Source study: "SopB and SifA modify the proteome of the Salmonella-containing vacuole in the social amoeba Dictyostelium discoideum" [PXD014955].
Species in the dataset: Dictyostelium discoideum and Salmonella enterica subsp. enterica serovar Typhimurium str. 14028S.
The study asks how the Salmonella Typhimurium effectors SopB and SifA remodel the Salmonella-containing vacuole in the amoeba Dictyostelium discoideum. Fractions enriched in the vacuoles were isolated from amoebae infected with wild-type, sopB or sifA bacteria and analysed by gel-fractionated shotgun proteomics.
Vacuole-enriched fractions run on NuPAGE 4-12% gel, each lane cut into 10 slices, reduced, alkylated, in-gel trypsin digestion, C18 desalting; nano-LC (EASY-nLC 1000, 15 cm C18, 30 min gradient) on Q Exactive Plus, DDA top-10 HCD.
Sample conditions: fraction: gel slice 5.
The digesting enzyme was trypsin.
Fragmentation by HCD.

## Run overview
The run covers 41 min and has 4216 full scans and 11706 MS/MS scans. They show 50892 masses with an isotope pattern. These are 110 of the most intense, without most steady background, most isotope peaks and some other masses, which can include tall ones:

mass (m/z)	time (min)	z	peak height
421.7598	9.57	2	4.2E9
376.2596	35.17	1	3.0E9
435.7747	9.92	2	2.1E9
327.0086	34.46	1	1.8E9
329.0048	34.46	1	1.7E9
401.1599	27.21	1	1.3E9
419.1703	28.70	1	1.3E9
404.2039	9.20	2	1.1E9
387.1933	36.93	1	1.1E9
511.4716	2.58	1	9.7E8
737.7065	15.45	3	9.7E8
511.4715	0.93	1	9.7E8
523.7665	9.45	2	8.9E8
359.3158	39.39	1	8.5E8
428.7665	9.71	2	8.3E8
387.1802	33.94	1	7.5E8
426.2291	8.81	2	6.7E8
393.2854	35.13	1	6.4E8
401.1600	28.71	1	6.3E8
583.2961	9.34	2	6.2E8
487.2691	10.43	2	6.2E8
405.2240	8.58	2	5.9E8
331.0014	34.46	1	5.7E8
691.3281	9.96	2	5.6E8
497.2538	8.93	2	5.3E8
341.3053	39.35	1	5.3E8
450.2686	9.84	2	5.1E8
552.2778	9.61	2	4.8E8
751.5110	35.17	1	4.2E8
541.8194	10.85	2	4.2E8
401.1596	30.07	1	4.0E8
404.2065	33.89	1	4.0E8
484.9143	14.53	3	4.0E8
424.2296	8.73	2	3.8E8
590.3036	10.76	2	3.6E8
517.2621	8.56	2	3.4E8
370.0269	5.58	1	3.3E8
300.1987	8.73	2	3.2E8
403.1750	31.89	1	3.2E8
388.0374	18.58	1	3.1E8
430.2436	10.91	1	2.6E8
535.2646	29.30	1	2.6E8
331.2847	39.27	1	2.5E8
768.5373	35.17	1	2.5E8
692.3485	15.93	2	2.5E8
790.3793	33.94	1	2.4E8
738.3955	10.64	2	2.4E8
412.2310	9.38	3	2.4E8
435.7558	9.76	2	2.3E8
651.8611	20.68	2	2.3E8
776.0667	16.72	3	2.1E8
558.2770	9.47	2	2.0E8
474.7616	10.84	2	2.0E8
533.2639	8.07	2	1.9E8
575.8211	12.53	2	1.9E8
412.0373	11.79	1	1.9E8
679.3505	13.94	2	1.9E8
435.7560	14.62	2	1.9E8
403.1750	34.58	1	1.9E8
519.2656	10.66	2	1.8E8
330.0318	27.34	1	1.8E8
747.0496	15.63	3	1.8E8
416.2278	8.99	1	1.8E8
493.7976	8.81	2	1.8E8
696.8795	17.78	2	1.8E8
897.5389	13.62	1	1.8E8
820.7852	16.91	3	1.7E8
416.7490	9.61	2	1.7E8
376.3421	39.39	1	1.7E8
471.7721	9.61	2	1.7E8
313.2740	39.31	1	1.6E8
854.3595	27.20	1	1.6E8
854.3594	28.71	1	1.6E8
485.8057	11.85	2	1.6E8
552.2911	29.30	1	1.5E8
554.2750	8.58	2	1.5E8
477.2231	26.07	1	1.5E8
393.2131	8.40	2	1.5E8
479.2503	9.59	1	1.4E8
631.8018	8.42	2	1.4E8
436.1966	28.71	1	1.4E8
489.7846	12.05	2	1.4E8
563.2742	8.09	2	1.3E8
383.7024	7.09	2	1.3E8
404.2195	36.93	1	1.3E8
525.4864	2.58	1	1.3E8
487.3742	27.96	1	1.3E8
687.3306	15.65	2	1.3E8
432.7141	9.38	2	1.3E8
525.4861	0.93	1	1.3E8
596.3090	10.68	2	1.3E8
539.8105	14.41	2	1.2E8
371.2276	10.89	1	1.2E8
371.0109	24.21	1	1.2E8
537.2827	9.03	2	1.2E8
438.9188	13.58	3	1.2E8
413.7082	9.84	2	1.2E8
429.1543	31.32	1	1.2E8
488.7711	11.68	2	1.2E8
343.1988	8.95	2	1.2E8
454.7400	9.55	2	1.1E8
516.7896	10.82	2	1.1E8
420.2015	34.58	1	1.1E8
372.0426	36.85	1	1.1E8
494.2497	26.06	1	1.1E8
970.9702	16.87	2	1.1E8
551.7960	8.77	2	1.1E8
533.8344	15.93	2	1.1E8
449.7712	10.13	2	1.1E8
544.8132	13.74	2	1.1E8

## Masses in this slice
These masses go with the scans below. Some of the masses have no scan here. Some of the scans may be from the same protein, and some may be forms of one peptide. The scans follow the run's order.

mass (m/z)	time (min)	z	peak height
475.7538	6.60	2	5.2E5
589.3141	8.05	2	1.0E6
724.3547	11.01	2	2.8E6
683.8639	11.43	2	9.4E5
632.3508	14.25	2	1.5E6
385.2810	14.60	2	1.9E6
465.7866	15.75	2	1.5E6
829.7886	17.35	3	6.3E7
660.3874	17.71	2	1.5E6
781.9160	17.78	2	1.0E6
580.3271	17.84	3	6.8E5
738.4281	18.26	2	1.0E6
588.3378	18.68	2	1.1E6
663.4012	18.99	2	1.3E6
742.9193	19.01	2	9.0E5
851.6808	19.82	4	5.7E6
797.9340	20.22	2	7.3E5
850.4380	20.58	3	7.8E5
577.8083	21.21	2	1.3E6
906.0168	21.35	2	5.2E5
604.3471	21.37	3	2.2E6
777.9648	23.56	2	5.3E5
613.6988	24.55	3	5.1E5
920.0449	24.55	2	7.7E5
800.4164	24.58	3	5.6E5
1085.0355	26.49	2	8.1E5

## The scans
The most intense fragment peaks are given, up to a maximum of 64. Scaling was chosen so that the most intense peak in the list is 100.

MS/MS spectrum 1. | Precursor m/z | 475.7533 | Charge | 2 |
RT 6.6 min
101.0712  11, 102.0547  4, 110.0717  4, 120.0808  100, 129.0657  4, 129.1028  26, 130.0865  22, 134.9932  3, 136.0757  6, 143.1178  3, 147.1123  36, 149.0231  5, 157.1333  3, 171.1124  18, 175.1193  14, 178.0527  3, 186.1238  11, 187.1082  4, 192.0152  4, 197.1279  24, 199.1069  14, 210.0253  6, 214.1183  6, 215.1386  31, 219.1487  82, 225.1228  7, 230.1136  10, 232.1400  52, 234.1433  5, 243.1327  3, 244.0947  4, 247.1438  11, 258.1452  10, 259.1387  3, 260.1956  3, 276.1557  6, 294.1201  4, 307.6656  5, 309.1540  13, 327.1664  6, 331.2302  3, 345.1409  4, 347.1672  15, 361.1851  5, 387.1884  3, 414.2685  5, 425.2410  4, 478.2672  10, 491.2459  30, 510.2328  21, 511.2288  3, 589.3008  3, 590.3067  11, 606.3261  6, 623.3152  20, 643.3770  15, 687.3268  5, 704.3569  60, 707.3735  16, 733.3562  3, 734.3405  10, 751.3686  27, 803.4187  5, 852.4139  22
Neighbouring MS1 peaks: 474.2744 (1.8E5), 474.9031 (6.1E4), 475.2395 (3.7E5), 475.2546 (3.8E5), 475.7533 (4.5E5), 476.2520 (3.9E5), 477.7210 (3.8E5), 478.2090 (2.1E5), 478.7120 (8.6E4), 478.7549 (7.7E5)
What each peak is: 147.1123 = y1+ | 276.1557 = y2+ | 491.2459 = y4+ | 590.3067 = y5+ | 704.3569 = y6+ | 803.4187 = y7+ | 247.1438 = b2+ | 361.1851 = b3+ | 129.1028 = y1-H2O+ | 130.0865 = y1-NH3+ | 258.1452 = y2-H2O+ | 387.1884 = y3-NH3+ | 687.3268 = y6-NH3+ | 219.1487 = a2+ | 186.1238 = internal VN-CO | 187.1082 = internal VS | 214.1183 = internal VN | 345.1409 = internal SQE | 101.0712 = imm(Q) | 102.0547 = imm(E) | 120.0808 = imm(F)
Potential peptides: {"FVNVSQEK": 0.90}

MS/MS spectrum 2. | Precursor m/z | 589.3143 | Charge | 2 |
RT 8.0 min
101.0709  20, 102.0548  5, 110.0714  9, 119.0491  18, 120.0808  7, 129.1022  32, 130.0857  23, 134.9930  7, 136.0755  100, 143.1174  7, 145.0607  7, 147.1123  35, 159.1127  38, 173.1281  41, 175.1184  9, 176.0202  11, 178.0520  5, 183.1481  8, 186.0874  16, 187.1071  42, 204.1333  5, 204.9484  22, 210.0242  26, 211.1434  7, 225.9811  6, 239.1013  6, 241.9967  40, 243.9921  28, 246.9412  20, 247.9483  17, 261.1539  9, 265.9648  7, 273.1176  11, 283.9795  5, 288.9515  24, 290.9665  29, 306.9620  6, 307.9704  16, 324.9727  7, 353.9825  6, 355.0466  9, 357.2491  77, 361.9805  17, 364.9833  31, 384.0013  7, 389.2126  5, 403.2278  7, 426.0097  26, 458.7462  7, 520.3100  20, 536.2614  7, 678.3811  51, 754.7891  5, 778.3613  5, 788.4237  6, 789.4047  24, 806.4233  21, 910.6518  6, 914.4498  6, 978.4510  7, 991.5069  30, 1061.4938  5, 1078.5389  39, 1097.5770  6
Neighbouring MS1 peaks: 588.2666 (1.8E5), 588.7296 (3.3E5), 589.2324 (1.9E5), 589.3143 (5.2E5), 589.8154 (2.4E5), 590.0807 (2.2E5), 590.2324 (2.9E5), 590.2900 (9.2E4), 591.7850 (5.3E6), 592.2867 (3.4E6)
What each peak is: 147.1123 = y1+ | 357.2491 = y3+ | 520.3100 = y4+ | 678.3811 = y6+ | 991.5069 = y9+ | 1078.5389 = y10+ | 187.1071 = b2+ | 129.1022 = y1-H2O+ | 130.0857 = y1-NH3+ | 788.4237 = y7-H2O+ | 789.4047 = y7-NH3+ | 458.7462 = y8-H2O++ | 159.1127 = a2+ | 145.0607 = internal SG | 183.1481 = internal PI-CO | 186.0874 = internal GQ | 211.1434 = internal PI | 273.1176 = internal SGQ | 101.0709 = imm(Q) | 136.0755 = imm(Y)
Potential peptides: {"VSGQQGTYPIK": 0.99}

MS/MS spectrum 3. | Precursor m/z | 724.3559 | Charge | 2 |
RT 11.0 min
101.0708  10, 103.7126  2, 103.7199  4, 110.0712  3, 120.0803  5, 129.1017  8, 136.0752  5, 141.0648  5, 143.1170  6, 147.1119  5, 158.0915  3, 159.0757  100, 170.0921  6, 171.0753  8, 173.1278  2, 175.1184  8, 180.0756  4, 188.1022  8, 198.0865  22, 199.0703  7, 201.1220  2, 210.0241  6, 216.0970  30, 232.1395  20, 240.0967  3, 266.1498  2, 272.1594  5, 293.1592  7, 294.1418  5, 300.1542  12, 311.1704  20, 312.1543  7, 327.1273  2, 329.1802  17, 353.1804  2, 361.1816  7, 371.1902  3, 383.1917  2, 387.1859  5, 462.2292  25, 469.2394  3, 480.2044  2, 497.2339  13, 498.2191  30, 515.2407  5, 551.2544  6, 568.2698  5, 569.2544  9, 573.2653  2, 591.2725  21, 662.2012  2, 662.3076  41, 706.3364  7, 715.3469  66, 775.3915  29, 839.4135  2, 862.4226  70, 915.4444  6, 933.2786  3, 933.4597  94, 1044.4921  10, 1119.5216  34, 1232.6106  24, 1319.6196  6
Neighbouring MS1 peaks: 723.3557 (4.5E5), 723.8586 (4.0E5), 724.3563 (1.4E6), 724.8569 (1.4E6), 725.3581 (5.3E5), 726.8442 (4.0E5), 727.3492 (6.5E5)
What each peak is: 175.1184 = y1+ | 232.1395 = y2+ | 361.1816 = y3+ | 462.2292 = y4+ | 591.2725 = y5+ | 662.3076 = y6+ | 775.3915 = y7+ | 862.4226 = y8+ | 933.4597 = y9+ | 1119.5216 = y10+ | 1232.6106 = y11+ | 216.0970 = b2+ | 329.1802 = b3+ | 515.2407 = b4+ | 158.0915 = y1-NH3+ | 573.2653 = y5-H2O+ | 915.4444 = y9-H2O+ | 551.2544 = y10-H2O++ | 198.0865 = b2-H2O+ | 199.0703 = b2-NH3+ | 311.1704 = b3-H2O+ | 312.1543 = b3-NH3+ | 497.2339 = b4-H2O+ | 498.2191 = b4-NH3+ | 568.2698 = b5-H2O+ | 569.2544 = b5-NH3+ | 101.0708 = a1+ | 188.1022 = a2+ | 715.3469 = parent-H2O++ | 141.0648 = internal AS-H2O | 159.0757 = internal AS | 173.1278 = internal SL-CO | 201.1220 = internal SL | 272.1594 = internal ASL | 300.1542 = internal LE(cam) | 353.1804 = internal LE(cam)A-H2O | 371.1902 = internal LE(cam)A | 387.1859 = internal SLE(cam)
Potential peptides: {"QSLE(cam)ASLAETEGR": 0.90}

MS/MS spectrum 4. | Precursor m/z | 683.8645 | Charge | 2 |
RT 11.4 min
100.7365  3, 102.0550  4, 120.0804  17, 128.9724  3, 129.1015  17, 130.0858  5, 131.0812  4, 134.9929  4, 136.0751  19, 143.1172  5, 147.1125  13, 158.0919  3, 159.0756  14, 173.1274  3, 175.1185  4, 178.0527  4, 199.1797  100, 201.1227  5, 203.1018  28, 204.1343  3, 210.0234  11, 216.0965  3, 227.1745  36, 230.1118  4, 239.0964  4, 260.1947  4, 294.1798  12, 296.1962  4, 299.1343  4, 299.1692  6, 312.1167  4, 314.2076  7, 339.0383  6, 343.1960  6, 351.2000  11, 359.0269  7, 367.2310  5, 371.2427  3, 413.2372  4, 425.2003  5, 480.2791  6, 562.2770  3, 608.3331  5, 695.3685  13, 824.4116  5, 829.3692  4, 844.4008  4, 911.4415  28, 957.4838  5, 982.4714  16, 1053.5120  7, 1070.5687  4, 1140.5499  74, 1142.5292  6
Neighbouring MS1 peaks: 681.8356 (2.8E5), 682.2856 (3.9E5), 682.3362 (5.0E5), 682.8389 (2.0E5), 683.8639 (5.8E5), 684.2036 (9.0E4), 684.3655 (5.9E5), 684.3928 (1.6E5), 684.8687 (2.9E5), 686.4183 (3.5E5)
What each peak is: 147.1125 = y1+ | 294.1798 = y2+ | 480.2791 = y4+ | 608.3331 = y6+ | 695.3685 = y7+ | 824.4116 = y8+ | 911.4415 = y9+ | 982.4714 = y10+ | 1053.5120 = y11+ | 1140.5499 = y12+ | 227.1745 = b2+ | 314.2076 = b3+ | 129.1015 = y1-H2O+ | 130.0858 = y1-NH3+ | 296.1962 = b3-H2O+ | 367.2310 = b4-H2O+ | 199.1797 = a2+ | 131.0812 = internal SA-CO | 159.0756 = internal SA | 173.1274 = internal IS-CO | 201.1227 = internal IS | 216.0965 = internal SGA | 230.1118 = internal SAA | 343.1960 = internal ISAA | 102.0550 = imm(E) | 120.0804 = imm(F)
Potential peptides: {"IISAASESGASVFK": 0.99}

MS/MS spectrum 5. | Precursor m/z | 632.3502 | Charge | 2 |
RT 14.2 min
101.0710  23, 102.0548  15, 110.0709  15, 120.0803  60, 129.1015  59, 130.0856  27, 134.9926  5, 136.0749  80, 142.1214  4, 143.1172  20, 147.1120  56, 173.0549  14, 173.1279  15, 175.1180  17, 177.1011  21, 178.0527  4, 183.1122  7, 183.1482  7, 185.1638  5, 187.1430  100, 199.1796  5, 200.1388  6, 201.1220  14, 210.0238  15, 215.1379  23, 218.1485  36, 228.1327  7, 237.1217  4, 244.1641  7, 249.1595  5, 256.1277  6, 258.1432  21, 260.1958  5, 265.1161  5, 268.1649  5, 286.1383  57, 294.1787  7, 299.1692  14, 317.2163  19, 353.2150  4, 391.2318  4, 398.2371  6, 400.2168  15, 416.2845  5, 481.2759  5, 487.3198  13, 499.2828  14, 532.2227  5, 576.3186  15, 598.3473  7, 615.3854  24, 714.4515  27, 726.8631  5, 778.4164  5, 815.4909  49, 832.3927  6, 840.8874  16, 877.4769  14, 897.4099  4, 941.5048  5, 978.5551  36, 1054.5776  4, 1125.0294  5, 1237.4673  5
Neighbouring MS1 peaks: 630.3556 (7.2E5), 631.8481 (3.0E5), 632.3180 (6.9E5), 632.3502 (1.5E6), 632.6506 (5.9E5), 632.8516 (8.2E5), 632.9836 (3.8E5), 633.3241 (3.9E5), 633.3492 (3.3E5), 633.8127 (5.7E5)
What each peak is: 147.1120 = y1+ | 218.1485 = y2+ | 317.2163 = y3+ | 416.2845 = y4+ | 487.3198 = y5+ | 714.4515 = y7+ | 815.4909 = y8+ | 978.5551 = y9+ | 173.0549 = b2+ | 286.1383 = b3+ | 129.1015 = y1-H2O+ | 130.0856 = y1-NH3+ | 200.1388 = y2-H2O+ | 201.1220 = y2-NH3+ | 598.3473 = y6-NH3+ | 258.1432 = a3+ | 228.1327 = internal VQ | 237.1217 = internal YT-CO | 265.1161 = internal YT | 299.1692 = internal VQA | 398.2371 = internal VQAV | 400.2168 = internal TVQA | 101.0710 = imm(Q) | 136.0749 = imm(Y)
Potential peptides: {"DGLYTVQAVVAK": 0.99}

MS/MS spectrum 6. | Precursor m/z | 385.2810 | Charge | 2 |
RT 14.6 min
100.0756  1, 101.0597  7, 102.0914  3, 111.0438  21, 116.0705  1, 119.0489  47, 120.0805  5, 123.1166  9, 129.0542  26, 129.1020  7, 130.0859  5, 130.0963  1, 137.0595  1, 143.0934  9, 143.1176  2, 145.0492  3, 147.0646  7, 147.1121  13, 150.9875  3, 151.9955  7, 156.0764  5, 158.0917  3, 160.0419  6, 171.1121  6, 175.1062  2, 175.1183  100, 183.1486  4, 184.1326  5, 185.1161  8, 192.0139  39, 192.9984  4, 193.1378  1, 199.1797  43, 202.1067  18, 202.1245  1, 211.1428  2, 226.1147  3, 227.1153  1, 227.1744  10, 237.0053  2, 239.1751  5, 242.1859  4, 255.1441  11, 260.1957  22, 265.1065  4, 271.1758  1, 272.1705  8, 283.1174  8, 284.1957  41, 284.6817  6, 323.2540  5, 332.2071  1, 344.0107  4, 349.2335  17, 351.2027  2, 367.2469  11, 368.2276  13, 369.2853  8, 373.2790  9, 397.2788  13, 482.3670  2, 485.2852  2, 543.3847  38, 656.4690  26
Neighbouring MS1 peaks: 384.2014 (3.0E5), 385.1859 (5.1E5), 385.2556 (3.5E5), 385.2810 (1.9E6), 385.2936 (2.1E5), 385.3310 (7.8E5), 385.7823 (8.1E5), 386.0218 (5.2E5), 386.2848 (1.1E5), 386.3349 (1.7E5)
What each peak is: 147.1121 = y1+ | 260.1957 = y2+ | 373.2790 = y3+ | 543.3847 = y5+ | 656.4690 = y6+ | 227.1744 = b2+ | 284.1957 = b3+ | 397.2788 = b4+ | 129.1020 = y1-H2O+ | 130.0859 = y1-NH3+ | 242.1859 = y2-H2O+ | 199.1797 = a2+ | 369.2853 = a4+
Potential peptides: {"ILGIIIK": 0.85, "something unlisted": 0.15}

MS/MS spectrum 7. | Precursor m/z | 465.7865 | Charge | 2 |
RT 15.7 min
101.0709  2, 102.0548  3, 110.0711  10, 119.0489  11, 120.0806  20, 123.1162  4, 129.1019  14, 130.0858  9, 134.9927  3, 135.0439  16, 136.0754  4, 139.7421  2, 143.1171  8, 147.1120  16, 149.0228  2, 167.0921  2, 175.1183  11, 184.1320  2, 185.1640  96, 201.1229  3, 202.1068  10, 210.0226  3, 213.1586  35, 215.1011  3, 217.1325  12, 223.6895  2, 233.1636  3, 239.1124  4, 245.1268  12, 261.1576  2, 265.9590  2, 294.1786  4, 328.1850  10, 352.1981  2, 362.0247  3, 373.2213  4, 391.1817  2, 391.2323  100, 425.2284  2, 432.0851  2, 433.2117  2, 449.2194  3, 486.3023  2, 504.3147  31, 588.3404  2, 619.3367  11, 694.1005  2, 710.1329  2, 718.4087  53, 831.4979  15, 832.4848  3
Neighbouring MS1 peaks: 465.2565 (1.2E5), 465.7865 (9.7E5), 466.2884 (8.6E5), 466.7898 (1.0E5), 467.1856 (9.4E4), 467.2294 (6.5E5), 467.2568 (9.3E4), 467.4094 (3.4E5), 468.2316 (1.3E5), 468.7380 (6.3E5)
What each peak is: 147.1120 = y1+ | 294.1786 = y2+ | 391.2323 = y3+ | 504.3147 = y4+ | 619.3367 = y5+ | 718.4087 = y6+ | 831.4979 = y7+ | 213.1586 = b2+ | 129.1019 = y1-H2O+ | 130.0858 = y1-NH3+ | 373.2213 = y3-H2O+ | 486.3023 = y4-H2O+ | 185.1640 = a2+ | 215.1011 = internal VD | 217.1325 = internal PF-CO | 245.1268 = internal PF | 328.1850 = internal LVD | 120.0806 = imm(F)
Potential peptides: {"VLVDIPFK": 0.99}

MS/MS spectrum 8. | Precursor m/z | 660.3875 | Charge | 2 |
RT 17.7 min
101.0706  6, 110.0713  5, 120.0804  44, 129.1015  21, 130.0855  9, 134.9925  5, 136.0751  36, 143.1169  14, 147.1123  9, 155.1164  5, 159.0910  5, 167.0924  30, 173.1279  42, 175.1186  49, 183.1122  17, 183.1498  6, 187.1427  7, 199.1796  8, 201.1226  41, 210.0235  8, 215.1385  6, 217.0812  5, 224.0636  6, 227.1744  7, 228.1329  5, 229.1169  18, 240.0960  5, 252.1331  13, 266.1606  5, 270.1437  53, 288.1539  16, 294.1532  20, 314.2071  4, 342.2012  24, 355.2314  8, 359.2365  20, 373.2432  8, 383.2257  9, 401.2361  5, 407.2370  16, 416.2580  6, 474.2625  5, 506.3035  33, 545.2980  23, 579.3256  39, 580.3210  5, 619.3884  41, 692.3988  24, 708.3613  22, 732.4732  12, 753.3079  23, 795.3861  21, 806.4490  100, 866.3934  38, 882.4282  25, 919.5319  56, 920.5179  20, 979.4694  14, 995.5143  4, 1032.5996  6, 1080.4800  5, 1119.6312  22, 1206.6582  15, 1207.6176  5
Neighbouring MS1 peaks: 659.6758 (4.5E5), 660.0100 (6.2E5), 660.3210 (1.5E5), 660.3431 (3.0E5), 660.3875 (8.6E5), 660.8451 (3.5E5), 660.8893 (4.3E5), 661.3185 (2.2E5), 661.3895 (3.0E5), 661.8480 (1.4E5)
What each peak is: 175.1186 = y1+ | 416.2580 = y3+ | 579.3256 = y4+ | 692.3988 = y5+ | 806.4490 = y6+ | 919.5319 = y7+ | 1032.5996 = y8+ | 1119.6312 = y9+ | 1206.6582 = y10+ | 201.1226 = b2+ | 288.1539 = b3+ | 401.2361 = b4+ | 183.1122 = b2-H2O+ | 270.1437 = b3-H2O+ | 383.2257 = b4-H2O+ | 173.1279 = a2+ | 373.2432 = a4+ | 199.1796 = internal LI-CO | 227.1744 = internal LI | 228.1329 = internal IN | 314.2071 = internal SLI | 101.0706 = imm(Q) | 136.0751 = imm(Y)
Potential peptides: {"LSSLINLYQIR": 0.99}

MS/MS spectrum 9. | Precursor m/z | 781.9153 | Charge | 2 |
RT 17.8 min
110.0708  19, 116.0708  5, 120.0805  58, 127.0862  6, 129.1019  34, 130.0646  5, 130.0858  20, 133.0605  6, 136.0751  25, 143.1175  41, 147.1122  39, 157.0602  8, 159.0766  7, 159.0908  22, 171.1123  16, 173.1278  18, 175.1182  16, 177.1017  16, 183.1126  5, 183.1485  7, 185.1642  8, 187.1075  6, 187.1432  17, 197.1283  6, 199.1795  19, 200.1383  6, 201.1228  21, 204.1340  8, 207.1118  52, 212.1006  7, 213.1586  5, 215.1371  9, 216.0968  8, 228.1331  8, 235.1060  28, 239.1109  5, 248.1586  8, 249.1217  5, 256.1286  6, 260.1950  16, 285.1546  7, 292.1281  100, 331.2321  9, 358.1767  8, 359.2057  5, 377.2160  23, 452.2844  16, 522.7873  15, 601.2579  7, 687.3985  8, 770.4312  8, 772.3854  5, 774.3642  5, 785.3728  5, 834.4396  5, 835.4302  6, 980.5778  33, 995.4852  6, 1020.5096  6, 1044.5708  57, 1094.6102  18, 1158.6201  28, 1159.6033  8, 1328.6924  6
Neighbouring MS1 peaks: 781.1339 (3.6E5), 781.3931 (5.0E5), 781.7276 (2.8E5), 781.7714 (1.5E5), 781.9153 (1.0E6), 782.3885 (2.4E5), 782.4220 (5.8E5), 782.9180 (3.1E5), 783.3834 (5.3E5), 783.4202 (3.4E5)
What each peak is: 147.1122 = y1+ | 260.1950 = y2+ | 331.2321 = y3+ | 687.3985 = y6+ | 834.4396 = y7+ | 1044.5708 = y9+ | 522.7873 = y9++ | 1158.6201 = y10+ | 235.1060 = b2+ | 292.1281 = b3+ | 129.1019 = y1-H2O+ | 130.0858 = y1-NH3+ | 770.4312 = y7-CH4SO+ | 980.5778 = y9-CH4SO+ | 1094.6102 = y10-CH4SO+ | 207.1118 = a2+ | 143.1175 = internal GI-CO | 171.1123 = internal GI | 200.1383 = internal IN-CO | 212.1006 = internal NP | 228.1331 = internal IN | 285.1546 = internal GIN | 358.1767 = internal PLM(ox) | 601.2579 = internal PLM(ox)NE | 120.0805 = imm(F)
Potential peptides: {"SFGINPLM(ox)NEIALK": 0.99}

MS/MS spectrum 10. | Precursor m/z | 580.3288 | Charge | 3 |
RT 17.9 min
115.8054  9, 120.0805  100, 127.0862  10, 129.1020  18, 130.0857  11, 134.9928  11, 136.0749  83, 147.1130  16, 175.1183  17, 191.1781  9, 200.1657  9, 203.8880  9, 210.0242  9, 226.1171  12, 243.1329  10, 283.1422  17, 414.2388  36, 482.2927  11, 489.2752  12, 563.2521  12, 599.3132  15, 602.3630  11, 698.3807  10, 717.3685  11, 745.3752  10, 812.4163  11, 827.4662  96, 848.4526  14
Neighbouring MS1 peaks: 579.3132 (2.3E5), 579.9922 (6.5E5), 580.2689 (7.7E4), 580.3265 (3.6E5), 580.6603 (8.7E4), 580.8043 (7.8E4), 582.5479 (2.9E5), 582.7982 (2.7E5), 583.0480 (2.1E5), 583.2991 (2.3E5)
What each peak is: 175.1183 = y1+ | 489.2752 = y4+ | 602.3630 = y5+ | 827.4662 = y7+ | 414.2388 = y7++ | 812.4163 = b7+ | 226.1171 = internal PQ | 599.3132 = internal PPLQY | 698.3807 = internal PPLQYV | 136.0749 = imm(Y)
Potential peptides: {"VNPPLQYVPQLSNLR picked at isotope +1": 0.90}

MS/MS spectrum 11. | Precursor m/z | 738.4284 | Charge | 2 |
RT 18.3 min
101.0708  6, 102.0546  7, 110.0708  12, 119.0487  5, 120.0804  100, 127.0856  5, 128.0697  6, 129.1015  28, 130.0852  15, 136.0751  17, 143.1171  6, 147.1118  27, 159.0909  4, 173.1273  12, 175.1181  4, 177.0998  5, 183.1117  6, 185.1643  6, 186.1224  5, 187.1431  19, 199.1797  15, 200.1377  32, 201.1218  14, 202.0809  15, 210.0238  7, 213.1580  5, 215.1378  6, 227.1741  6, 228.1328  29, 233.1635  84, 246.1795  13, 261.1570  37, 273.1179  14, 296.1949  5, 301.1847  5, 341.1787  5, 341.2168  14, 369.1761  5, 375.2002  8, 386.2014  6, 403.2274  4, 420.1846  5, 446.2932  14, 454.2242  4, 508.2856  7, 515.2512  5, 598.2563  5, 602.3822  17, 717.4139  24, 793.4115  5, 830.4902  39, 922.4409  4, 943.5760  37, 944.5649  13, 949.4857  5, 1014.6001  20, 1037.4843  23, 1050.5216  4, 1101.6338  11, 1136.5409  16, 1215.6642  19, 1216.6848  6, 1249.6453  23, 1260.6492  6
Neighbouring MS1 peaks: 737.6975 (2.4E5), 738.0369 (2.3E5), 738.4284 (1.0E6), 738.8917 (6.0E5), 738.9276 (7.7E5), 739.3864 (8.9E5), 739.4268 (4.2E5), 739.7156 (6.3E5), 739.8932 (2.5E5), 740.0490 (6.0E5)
What each peak is: 147.1118 = y1+ | 246.1795 = y2+ | 446.2932 = y4+ | 602.3822 = y6+ | 717.4139 = y7+ | 830.4902 = y8+ | 943.5760 = y9+ | 1014.6001 = y10+ | 1101.6338 = y11+ | 261.1570 = b2+ | 375.2002 = b3+ | 129.1015 = y1-H2O+ | 130.0852 = y1-NH3+ | 515.2512 = b5-H2O+ | 233.1635 = a2+ | 173.1273 = internal VT-CO | 183.1117 = internal VT-H2O | 199.1797 = internal LL-CO | 200.1377 = internal LN-CO | 201.1218 = internal VT | 202.0809 = internal NS | 227.1741 = internal LL | 228.1328 = internal LN | 273.1179 = internal NSA | 386.2014 = internal LNSA | 120.0804 = imm(F)
Potential peptides: {"FLNSALLDGVTVVK": 0.99}

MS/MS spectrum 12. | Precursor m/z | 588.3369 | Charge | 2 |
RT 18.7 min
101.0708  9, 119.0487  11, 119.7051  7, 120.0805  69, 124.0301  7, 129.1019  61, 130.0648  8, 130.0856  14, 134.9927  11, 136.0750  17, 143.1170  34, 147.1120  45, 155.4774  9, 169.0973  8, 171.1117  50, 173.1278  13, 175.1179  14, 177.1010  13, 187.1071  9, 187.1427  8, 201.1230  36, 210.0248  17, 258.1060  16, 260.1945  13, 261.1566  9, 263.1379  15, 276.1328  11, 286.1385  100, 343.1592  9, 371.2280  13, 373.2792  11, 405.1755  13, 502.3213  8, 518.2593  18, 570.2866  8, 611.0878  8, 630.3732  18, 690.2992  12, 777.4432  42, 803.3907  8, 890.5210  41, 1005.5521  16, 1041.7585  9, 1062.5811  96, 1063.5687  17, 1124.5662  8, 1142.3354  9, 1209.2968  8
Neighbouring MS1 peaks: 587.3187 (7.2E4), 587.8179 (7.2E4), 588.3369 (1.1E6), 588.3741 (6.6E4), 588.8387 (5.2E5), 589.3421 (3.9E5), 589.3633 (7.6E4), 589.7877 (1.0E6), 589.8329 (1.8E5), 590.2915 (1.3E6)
What each peak is: 147.1120 = y1+ | 260.1945 = y2+ | 373.2792 = y3+ | 502.3213 = y4+ | 630.3732 = y5+ | 777.4432 = y6+ | 890.5210 = y7+ | 1005.5521 = y8+ | 1062.5811 = y9+ | 171.1117 = b2+ | 286.1385 = b3+ | 803.3907 = b7+ | 129.1019 = y1-H2O+ | 130.0856 = y1-NH3+ | 143.1170 = a2+ | 258.1060 = internal QE | 261.1566 = internal LF | 276.1328 = internal FQ | 405.1755 = internal FQE | 518.2593 = internal LFQE | 101.0708 = imm(Q) | 120.0805 = imm(F)
Potential peptides: {"IGDLFQEIIK": 0.99}

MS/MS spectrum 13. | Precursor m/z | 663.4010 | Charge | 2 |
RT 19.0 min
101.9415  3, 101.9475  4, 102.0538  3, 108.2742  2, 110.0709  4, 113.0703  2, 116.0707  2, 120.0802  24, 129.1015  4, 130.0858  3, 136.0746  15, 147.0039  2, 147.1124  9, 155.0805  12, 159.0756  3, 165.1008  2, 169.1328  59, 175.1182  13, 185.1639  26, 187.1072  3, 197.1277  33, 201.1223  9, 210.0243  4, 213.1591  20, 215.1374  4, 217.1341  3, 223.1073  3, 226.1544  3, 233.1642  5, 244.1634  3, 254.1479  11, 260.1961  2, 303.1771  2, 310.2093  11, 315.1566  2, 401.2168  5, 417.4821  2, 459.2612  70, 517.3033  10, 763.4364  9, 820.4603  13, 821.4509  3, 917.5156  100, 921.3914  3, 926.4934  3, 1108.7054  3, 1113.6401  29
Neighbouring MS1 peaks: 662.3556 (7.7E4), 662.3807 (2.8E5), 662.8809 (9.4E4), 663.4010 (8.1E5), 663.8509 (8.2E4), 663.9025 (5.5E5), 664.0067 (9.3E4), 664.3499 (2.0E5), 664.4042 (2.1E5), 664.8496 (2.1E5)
What each peak is: 175.1182 = y1+ | 517.3033 = y5+ | 763.4364 = y7+ | 820.4603 = y8+ | 917.5156 = y9+ | 459.2612 = y9++ | 1113.6401 = y11+ | 213.1591 = b2+ | 310.2093 = b3+ | 185.1639 = a2+ | 155.0805 = internal PG | 169.1328 = internal PV-CO | 197.1277 = internal PV | 201.1223 = internal SL | 254.1479 = internal VPG | 401.2168 = internal PGVF | 120.0802 = imm(F)
Potential peptides: {"VLPVPGVFSLAAR": 0.99}

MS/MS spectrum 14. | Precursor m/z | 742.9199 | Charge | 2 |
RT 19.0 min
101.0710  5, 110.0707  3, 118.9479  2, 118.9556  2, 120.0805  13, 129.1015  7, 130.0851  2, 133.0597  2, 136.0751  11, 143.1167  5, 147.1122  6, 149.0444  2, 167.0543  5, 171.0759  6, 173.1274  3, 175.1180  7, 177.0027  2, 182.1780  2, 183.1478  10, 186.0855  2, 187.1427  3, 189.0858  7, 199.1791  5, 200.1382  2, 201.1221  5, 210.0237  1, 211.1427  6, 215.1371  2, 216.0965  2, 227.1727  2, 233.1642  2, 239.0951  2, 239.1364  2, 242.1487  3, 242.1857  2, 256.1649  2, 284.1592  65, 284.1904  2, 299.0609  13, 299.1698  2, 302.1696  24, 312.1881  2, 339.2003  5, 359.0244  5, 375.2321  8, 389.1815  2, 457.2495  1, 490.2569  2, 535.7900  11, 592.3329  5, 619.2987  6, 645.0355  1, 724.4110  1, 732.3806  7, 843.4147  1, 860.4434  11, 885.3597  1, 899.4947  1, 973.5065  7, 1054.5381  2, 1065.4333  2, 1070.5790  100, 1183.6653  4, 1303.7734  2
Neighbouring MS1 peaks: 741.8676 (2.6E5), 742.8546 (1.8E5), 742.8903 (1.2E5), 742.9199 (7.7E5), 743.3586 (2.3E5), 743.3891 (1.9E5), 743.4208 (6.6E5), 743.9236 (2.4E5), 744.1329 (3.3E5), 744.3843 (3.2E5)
What each peak is: 175.1180 = y1+ | 375.2321 = y3+ | 490.2569 = y4+ | 619.2987 = y5+ | 732.3806 = y6+ | 860.4434 = y7+ | 1070.5790 = y9+ | 535.7900 = y9++ | 1183.6653 = y10+ | 592.3329 = y10++ | 189.0858 = b2+ | 302.1696 = b3+ | 843.4147 = y7-NH3+ | 171.0759 = b2-H2O+ | 284.1592 = b3-H2O+ | 173.1274 = internal LS-CO | 183.1478 = internal LP-CO | 187.1427 = internal TL-CO | 199.1791 = internal LL-CO | 201.1221 = internal LS | 211.1427 = internal LP | 215.1371 = internal TL | 227.1727 = internal LL | 242.1487 = internal LQ | 339.2003 = internal PLQ | 101.0710 = imm(Q)
Potential peptides: {"STLLPLQIEDLSR": 0.99}

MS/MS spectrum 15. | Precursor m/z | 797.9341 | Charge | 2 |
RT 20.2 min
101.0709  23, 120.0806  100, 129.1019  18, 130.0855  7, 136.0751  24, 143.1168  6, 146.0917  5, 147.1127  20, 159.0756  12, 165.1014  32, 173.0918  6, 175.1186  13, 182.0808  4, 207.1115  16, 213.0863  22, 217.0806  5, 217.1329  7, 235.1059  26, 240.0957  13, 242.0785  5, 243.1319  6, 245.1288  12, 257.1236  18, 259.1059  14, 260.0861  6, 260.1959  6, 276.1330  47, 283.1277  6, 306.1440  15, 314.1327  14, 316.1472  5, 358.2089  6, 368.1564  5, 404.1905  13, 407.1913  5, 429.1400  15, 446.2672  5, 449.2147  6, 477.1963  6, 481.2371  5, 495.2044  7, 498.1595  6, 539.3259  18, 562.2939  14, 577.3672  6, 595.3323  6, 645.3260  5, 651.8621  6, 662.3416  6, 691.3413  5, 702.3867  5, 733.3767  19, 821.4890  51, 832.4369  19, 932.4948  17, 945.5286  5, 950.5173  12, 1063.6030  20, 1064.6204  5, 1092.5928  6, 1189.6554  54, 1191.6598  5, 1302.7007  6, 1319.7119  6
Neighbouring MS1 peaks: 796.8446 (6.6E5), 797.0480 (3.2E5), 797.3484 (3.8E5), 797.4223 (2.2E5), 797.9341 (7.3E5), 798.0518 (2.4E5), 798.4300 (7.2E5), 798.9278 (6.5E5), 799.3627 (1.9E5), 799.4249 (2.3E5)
What each peak is: 147.1127 = y1+ | 260.1959 = y2+ | 577.3672 = y5+ | 821.4890 = y7+ | 950.5173 = y8+ | 1063.6030 = y9+ | 1191.6598 = y10+ | 1319.7119 = y11+ | 276.1330 = b2+ | 404.1905 = b3+ | 645.3260 = b5+ | 129.1019 = y1-H2O+ | 130.0855 = y1-NH3+ | 1302.7007 = y11-NH3+ | 651.8621 = y11-NH3++ | 259.1059 = b2-NH3+ | 449.2147 = internal PFGF | 101.0709 = imm(Q) | 120.0806 = imm(F)
Potential peptides: {"FQQQLEPFGFIIK": 0.99}

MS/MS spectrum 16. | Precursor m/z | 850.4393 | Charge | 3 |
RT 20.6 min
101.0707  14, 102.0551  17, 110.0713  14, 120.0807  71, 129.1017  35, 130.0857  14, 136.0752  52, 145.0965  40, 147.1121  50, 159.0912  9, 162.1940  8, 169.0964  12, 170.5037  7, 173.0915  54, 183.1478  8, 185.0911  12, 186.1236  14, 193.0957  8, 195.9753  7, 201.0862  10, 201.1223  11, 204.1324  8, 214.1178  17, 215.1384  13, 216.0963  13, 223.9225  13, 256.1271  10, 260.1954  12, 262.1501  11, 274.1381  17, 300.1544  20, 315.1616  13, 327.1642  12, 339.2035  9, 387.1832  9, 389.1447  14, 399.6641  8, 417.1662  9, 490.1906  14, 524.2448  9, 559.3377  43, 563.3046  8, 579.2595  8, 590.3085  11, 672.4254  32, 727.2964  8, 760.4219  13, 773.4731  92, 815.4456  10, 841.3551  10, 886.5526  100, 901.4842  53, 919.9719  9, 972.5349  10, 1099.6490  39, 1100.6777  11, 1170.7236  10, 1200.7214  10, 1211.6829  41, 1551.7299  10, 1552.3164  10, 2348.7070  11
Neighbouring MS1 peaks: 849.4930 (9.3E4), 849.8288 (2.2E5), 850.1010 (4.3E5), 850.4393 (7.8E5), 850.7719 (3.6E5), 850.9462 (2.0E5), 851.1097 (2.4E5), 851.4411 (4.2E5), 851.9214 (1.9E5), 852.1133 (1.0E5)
What each peak is: 147.1121 = y1+ | 260.1954 = y2+ | 559.3377 = y5+ | 672.4254 = y6+ | 773.4731 = y7+ | 886.5526 = y8+ | 1200.7214 = y11+ | 173.0915 = b2+ | 274.1381 = b3+ | 129.1017 = y1-H2O+ | 130.0857 = y1-NH3+ | 256.1271 = b3-H2O+ | 327.1642 = b4-H2O+ | 145.0965 = a2+ | 300.1544 = internal IGE | 387.1832 = internal DITG | 101.0707 = imm(Q) | 102.0551 = imm(E)
Potential peptides: {"TATAQDDITGDGTTTNVITIGELLK picked at isotope +1": 0.90}

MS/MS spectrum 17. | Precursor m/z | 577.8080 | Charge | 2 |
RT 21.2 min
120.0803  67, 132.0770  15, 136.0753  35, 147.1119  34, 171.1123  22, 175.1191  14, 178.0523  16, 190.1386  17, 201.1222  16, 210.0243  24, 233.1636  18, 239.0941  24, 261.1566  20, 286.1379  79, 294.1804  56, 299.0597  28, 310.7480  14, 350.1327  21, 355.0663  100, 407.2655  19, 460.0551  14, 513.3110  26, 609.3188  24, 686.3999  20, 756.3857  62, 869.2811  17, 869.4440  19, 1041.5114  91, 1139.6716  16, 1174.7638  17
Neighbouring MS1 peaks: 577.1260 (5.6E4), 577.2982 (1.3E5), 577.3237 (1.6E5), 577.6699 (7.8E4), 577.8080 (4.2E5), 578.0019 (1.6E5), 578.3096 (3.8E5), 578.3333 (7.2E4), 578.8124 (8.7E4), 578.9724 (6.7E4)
What each peak is: 147.1119 = y1+ | 294.1804 = y2+ | 407.2655 = y3+ | 609.3188 = y5+ | 756.3857 = y6+ | 1041.5114 = y9+ | 171.1123 = b2+ | 286.1379 = b3+ | 233.1636 = internal LF-CO | 261.1566 = internal LF | 350.1327 = internal FSD | 120.0803 = imm(F)
Potential peptides: {"IGDLFSDIFK": 0.99}

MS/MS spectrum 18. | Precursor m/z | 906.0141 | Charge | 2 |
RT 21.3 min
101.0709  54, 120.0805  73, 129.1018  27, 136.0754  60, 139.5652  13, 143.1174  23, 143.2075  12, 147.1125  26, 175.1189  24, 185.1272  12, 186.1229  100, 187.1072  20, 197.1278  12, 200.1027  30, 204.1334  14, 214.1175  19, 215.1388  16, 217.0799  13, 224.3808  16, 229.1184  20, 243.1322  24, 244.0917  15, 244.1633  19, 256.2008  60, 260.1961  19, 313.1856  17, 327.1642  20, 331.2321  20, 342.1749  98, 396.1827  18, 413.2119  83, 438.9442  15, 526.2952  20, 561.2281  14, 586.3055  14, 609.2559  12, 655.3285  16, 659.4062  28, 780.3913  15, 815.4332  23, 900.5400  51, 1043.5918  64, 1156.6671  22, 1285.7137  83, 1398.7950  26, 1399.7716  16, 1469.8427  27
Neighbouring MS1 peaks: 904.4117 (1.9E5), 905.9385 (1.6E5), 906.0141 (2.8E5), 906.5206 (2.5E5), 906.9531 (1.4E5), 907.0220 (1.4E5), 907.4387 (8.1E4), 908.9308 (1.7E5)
What each peak is: 147.1125 = y1+ | 260.1961 = y2+ | 331.2321 = y3+ | 659.4062 = y6+ | 900.5400 = y8+ | 1043.5918 = y9+ | 1156.6671 = y10+ | 1285.7137 = y11+ | 1398.7950 = y12+ | 1469.8427 = y13+ | 214.1175 = b2+ | 342.1749 = b3+ | 413.2119 = b4+ | 526.2952 = b5+ | 655.3285 = b6+ | 129.1018 = y1-H2O+ | 396.1827 = b4-NH3+ | 186.1229 = a2+ | 185.1272 = internal AL | 200.1027 = internal QA | 215.1388 = internal LE-CO | 243.1322 = internal LE | 313.1856 = internal QAL | 101.0709 = imm(Q)
Potential peptides: {"NVQALEIE(me)LQSQLALK": 0.90}

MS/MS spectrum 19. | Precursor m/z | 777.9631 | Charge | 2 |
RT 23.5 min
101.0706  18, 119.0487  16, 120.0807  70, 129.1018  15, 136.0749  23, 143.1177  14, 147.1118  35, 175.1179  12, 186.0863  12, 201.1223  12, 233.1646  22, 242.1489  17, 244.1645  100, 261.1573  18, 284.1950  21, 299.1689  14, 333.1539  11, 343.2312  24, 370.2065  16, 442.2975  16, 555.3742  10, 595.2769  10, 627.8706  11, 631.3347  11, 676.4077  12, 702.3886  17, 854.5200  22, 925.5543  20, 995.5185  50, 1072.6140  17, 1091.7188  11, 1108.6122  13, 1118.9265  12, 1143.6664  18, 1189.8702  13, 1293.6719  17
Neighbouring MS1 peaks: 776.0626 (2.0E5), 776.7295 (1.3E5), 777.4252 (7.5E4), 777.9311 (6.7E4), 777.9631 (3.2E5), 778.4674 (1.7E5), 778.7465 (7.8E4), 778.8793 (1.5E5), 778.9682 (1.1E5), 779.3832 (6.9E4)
What each peak is: 147.1118 = y1+ | 244.1645 = y2+ | 343.2312 = y3+ | 442.2975 = y4+ | 555.3742 = y5+ | 854.5200 = y8+ | 925.5543 = y9+ | 1143.6664 = y11+ | 284.1950 = b3+ | 129.1018 = y1-H2O+ | 143.1177 = a2+ | 242.1489 = internal IQ | 299.1689 = internal GIQ | 370.2065 = internal GIQA | 101.0706 = imm(Q) | 120.0807 = imm(F)
Potential peptides: {"LGIQAFADALLVVPK": 0.95}

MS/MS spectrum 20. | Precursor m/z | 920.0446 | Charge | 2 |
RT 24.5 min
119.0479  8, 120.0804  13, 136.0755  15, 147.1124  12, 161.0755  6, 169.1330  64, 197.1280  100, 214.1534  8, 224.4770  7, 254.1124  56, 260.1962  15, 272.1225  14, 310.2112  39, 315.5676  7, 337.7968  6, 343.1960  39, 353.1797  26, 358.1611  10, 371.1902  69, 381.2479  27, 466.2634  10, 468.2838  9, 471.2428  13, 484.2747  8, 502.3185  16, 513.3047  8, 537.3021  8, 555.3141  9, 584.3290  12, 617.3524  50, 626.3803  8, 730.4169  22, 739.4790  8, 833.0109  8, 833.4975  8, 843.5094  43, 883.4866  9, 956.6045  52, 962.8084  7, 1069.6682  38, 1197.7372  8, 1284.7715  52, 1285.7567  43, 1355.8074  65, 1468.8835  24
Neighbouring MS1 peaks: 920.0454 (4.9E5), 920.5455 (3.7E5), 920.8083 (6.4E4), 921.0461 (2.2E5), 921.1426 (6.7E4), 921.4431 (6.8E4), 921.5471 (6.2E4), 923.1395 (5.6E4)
What each peak is: 147.1124 = y1+ | 260.1962 = y2+ | 502.3185 = y4+ | 617.3524 = y5+ | 843.5094 = y7+ | 956.6045 = y8+ | 1069.6682 = y9+ | 1197.7372 = y10+ | 1284.7715 = y11+ | 1355.8074 = y12+ | 1468.8835 = y13+ | 833.0109 = y15++ | 272.1225 = b3+ | 371.1902 = b4+ | 484.2747 = b5+ | 555.3141 = b6+ | 883.4866 = b9+ | 254.1124 = b3-H2O+ | 353.1797 = b4-H2O+ | 466.2634 = b5-H2O+ | 537.3021 = b6-H2O+ | 343.1960 = a4+ | 169.1330 = internal PV-CO | 197.1280 = internal PV | 310.2112 = internal PVI | 358.1611 = internal IDE | 381.2479 = internal PVIA | 471.2428 = internal LIDE
Potential peptides: {"SSPVIASQLLLIDEIIK": 0.99}

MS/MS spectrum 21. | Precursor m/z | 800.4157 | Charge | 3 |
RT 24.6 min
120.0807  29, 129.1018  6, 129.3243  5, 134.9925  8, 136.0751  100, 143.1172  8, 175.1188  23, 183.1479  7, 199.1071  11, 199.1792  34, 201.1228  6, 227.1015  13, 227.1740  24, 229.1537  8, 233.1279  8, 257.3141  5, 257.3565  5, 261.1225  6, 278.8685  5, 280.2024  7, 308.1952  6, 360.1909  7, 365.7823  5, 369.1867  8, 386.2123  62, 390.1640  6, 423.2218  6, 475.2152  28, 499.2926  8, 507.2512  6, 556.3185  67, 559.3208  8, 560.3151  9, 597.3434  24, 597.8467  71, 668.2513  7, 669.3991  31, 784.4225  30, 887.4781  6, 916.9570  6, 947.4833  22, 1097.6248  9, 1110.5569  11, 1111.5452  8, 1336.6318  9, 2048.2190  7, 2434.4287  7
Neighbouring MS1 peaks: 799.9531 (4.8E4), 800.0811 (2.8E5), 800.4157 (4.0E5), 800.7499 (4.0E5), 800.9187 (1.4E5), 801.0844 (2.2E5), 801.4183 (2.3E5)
What each peak is: 175.1188 = y1+ | 386.2123 = y3+ | 499.2926 = y4+ | 556.3185 = y5+ | 669.3991 = y6+ | 784.4225 = y7+ | 947.4833 = y8+ | 1110.5569 = y9+ | 1336.6318 = y11+ | 227.1740 = b2+ | 369.1867 = y3-NH3+ | 199.1792 = a2+ | 199.1071 = internal TP | 227.1015 = internal PE | 233.1279 = internal PY-CO | 261.1225 = internal PY | 360.1909 = internal PYV | 390.1640 = internal PEY | 475.2152 = internal PYVD | 668.2513 = internal PEYYD | 120.0807 = imm(F) | 136.0751 = imm(Y)
Potential peptides: {"LIFPYVDITPEYYDLGLPNR picked at isotope +1": 0.99}

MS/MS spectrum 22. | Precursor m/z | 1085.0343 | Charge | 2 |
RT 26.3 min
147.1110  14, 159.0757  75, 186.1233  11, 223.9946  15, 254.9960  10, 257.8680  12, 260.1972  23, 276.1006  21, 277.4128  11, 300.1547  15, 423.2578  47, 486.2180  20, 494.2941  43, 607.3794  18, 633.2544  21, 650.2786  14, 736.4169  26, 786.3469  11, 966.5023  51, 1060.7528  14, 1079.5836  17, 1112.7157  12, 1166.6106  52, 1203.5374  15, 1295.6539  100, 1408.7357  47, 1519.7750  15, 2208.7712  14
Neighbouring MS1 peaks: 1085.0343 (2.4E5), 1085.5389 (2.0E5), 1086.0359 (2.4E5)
What each peak is: 147.1110 = y1+ | 260.1972 = y2+ | 423.2578 = y3+ | 494.2941 = y4+ | 607.3794 = y5+ | 736.4169 = y6+ | 966.5023 = y8+ | 1079.5836 = y9+ | 1166.6106 = y10+ | 1295.6539 = y11+ | 1408.7357 = y12+ | 300.1547 = b3+ | 486.2180 = b4+ | 633.2544 = b5+ | 1203.5374 = b10+ | 1519.7750 = y13-NH3+ | 159.0757 = a2+ | 276.1006 = internal M(ox)Q
Potential peptides: {"ADLE(cam)M(ox)QIESLTEELAYLK": 0.70, "something unlisted": 0.30}

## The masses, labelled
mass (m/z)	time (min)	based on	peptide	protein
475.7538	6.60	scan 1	FVNVSQEK	aspS1
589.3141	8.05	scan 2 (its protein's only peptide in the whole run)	VSGQQGTYPIK	sec61a (rests on one peptide)
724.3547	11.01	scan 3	QSLE(cam)ASLAETEGR	KRT10 of Homo sapiens (or a close relative), a contaminant
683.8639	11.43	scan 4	IISAASESGASVFK	aspS1
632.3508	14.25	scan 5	DGLYTVQAVVAK	aspS1
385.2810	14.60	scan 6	ILGIIIK	Calponin-homology (CH) domain-containing protein (Q54Q34)
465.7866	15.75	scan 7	VLVDIPFK	sqle
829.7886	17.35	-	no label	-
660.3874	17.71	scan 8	LSSLINLYQIR	EGF-like domain-containing protein (Q54GR7)
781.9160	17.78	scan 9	SFGINPLM(ox)NEIALK	Calponin-homology (CH) domain-containing protein (Q54Q34)
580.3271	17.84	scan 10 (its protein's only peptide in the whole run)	VNPPLQYVPQLSNLR picked at isotope +1	lrrA (rests on one peptide)
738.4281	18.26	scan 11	FLNSALLDGVTVVK	EGF-like domain-containing protein (Q54GR7)
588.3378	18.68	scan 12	IGDLFQEIIK	Uncharacterized protein (Q54BI8)
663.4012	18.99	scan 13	VLPVPGVFSLAAR	Uncharacterized protein (Q54BI8)
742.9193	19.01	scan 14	STLLPLQIEDLSR	aspS1
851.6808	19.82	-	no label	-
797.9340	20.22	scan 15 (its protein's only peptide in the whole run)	FQQQLEPFGFIIK	OTU domain containin protein (Q55FY4) (rests on one peptide)
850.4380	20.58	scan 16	TATAQDDITGDGTTTNVITIGELLK picked at isotope +1	cct6
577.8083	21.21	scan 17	IGDLFSDIFK	Uncharacterized protein (Q54BI8)
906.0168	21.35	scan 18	NVQALEIE(me)LQSQLALK	KRT10 of Homo sapiens (or a close relative), a contaminant
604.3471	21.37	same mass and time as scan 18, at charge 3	NVQALEIE(me)LQSQLALK	KRT10 of Homo sapiens (or a close relative), a contaminant
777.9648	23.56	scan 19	LGIQAFADALLVVPK	cct6
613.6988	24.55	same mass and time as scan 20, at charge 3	SSPVIASQLLLIDEIIK	cct6
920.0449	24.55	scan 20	SSPVIASQLLLIDEIIK	cct6
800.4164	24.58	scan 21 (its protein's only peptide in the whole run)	LIFPYVDITPEYYDLGLPNR picked at isotope +1	idhM (rests on one peptide)
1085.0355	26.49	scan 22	ADLE(cam)M(ox)QIESLTEELAYLK (uncertain)	KRT10 of Homo sapiens (or a close relative), a contaminant, if the peptide is right

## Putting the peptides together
- Scans 1, 4, 5 and 14: 4 peptides of Aspartate--tRNA ligase, cytoplasmic 1 (aspS1, Q75JQ1). These scans cover residues 124-135, 190-202, 244-251 and 296-309 of its 576 residues.
- Scans 3 and 18: 2 peptides of Keratin, type I cytoskeletal 10 (KRT10, P13645, Homo sapiens), a common contaminant. These scans cover residues 371-399 of its 584 residues. Scan 22 may belong here too.
- Scans 6 and 9: 2 peptides of Calponin-homology (CH) domain-containing protein (DDB_G0284113, Q54Q34). These scans cover residues 114-127 and 242-248 of its 977 residues.
- Scans 8 and 11: 2 peptides of EGF-like domain-containing protein (DDB_G0289949, Q54GR7). These scans cover residues 1200-1210 and 1345-1358 of its 1483 residues.
- Scans 12, 13 and 17: 3 peptides of Uncharacterized protein (DDB_G0293724, Q54BI8). These scans cover residues 279-291, 338-347 and 476-485 of its 695 residues.
- Scans 16, 19 and 20: 3 peptides of T-complex protein 1 subunit zeta (cct6, Q76NU3). These scans cover residues 80-104, 437-451 and 508-524 of its 539 residues.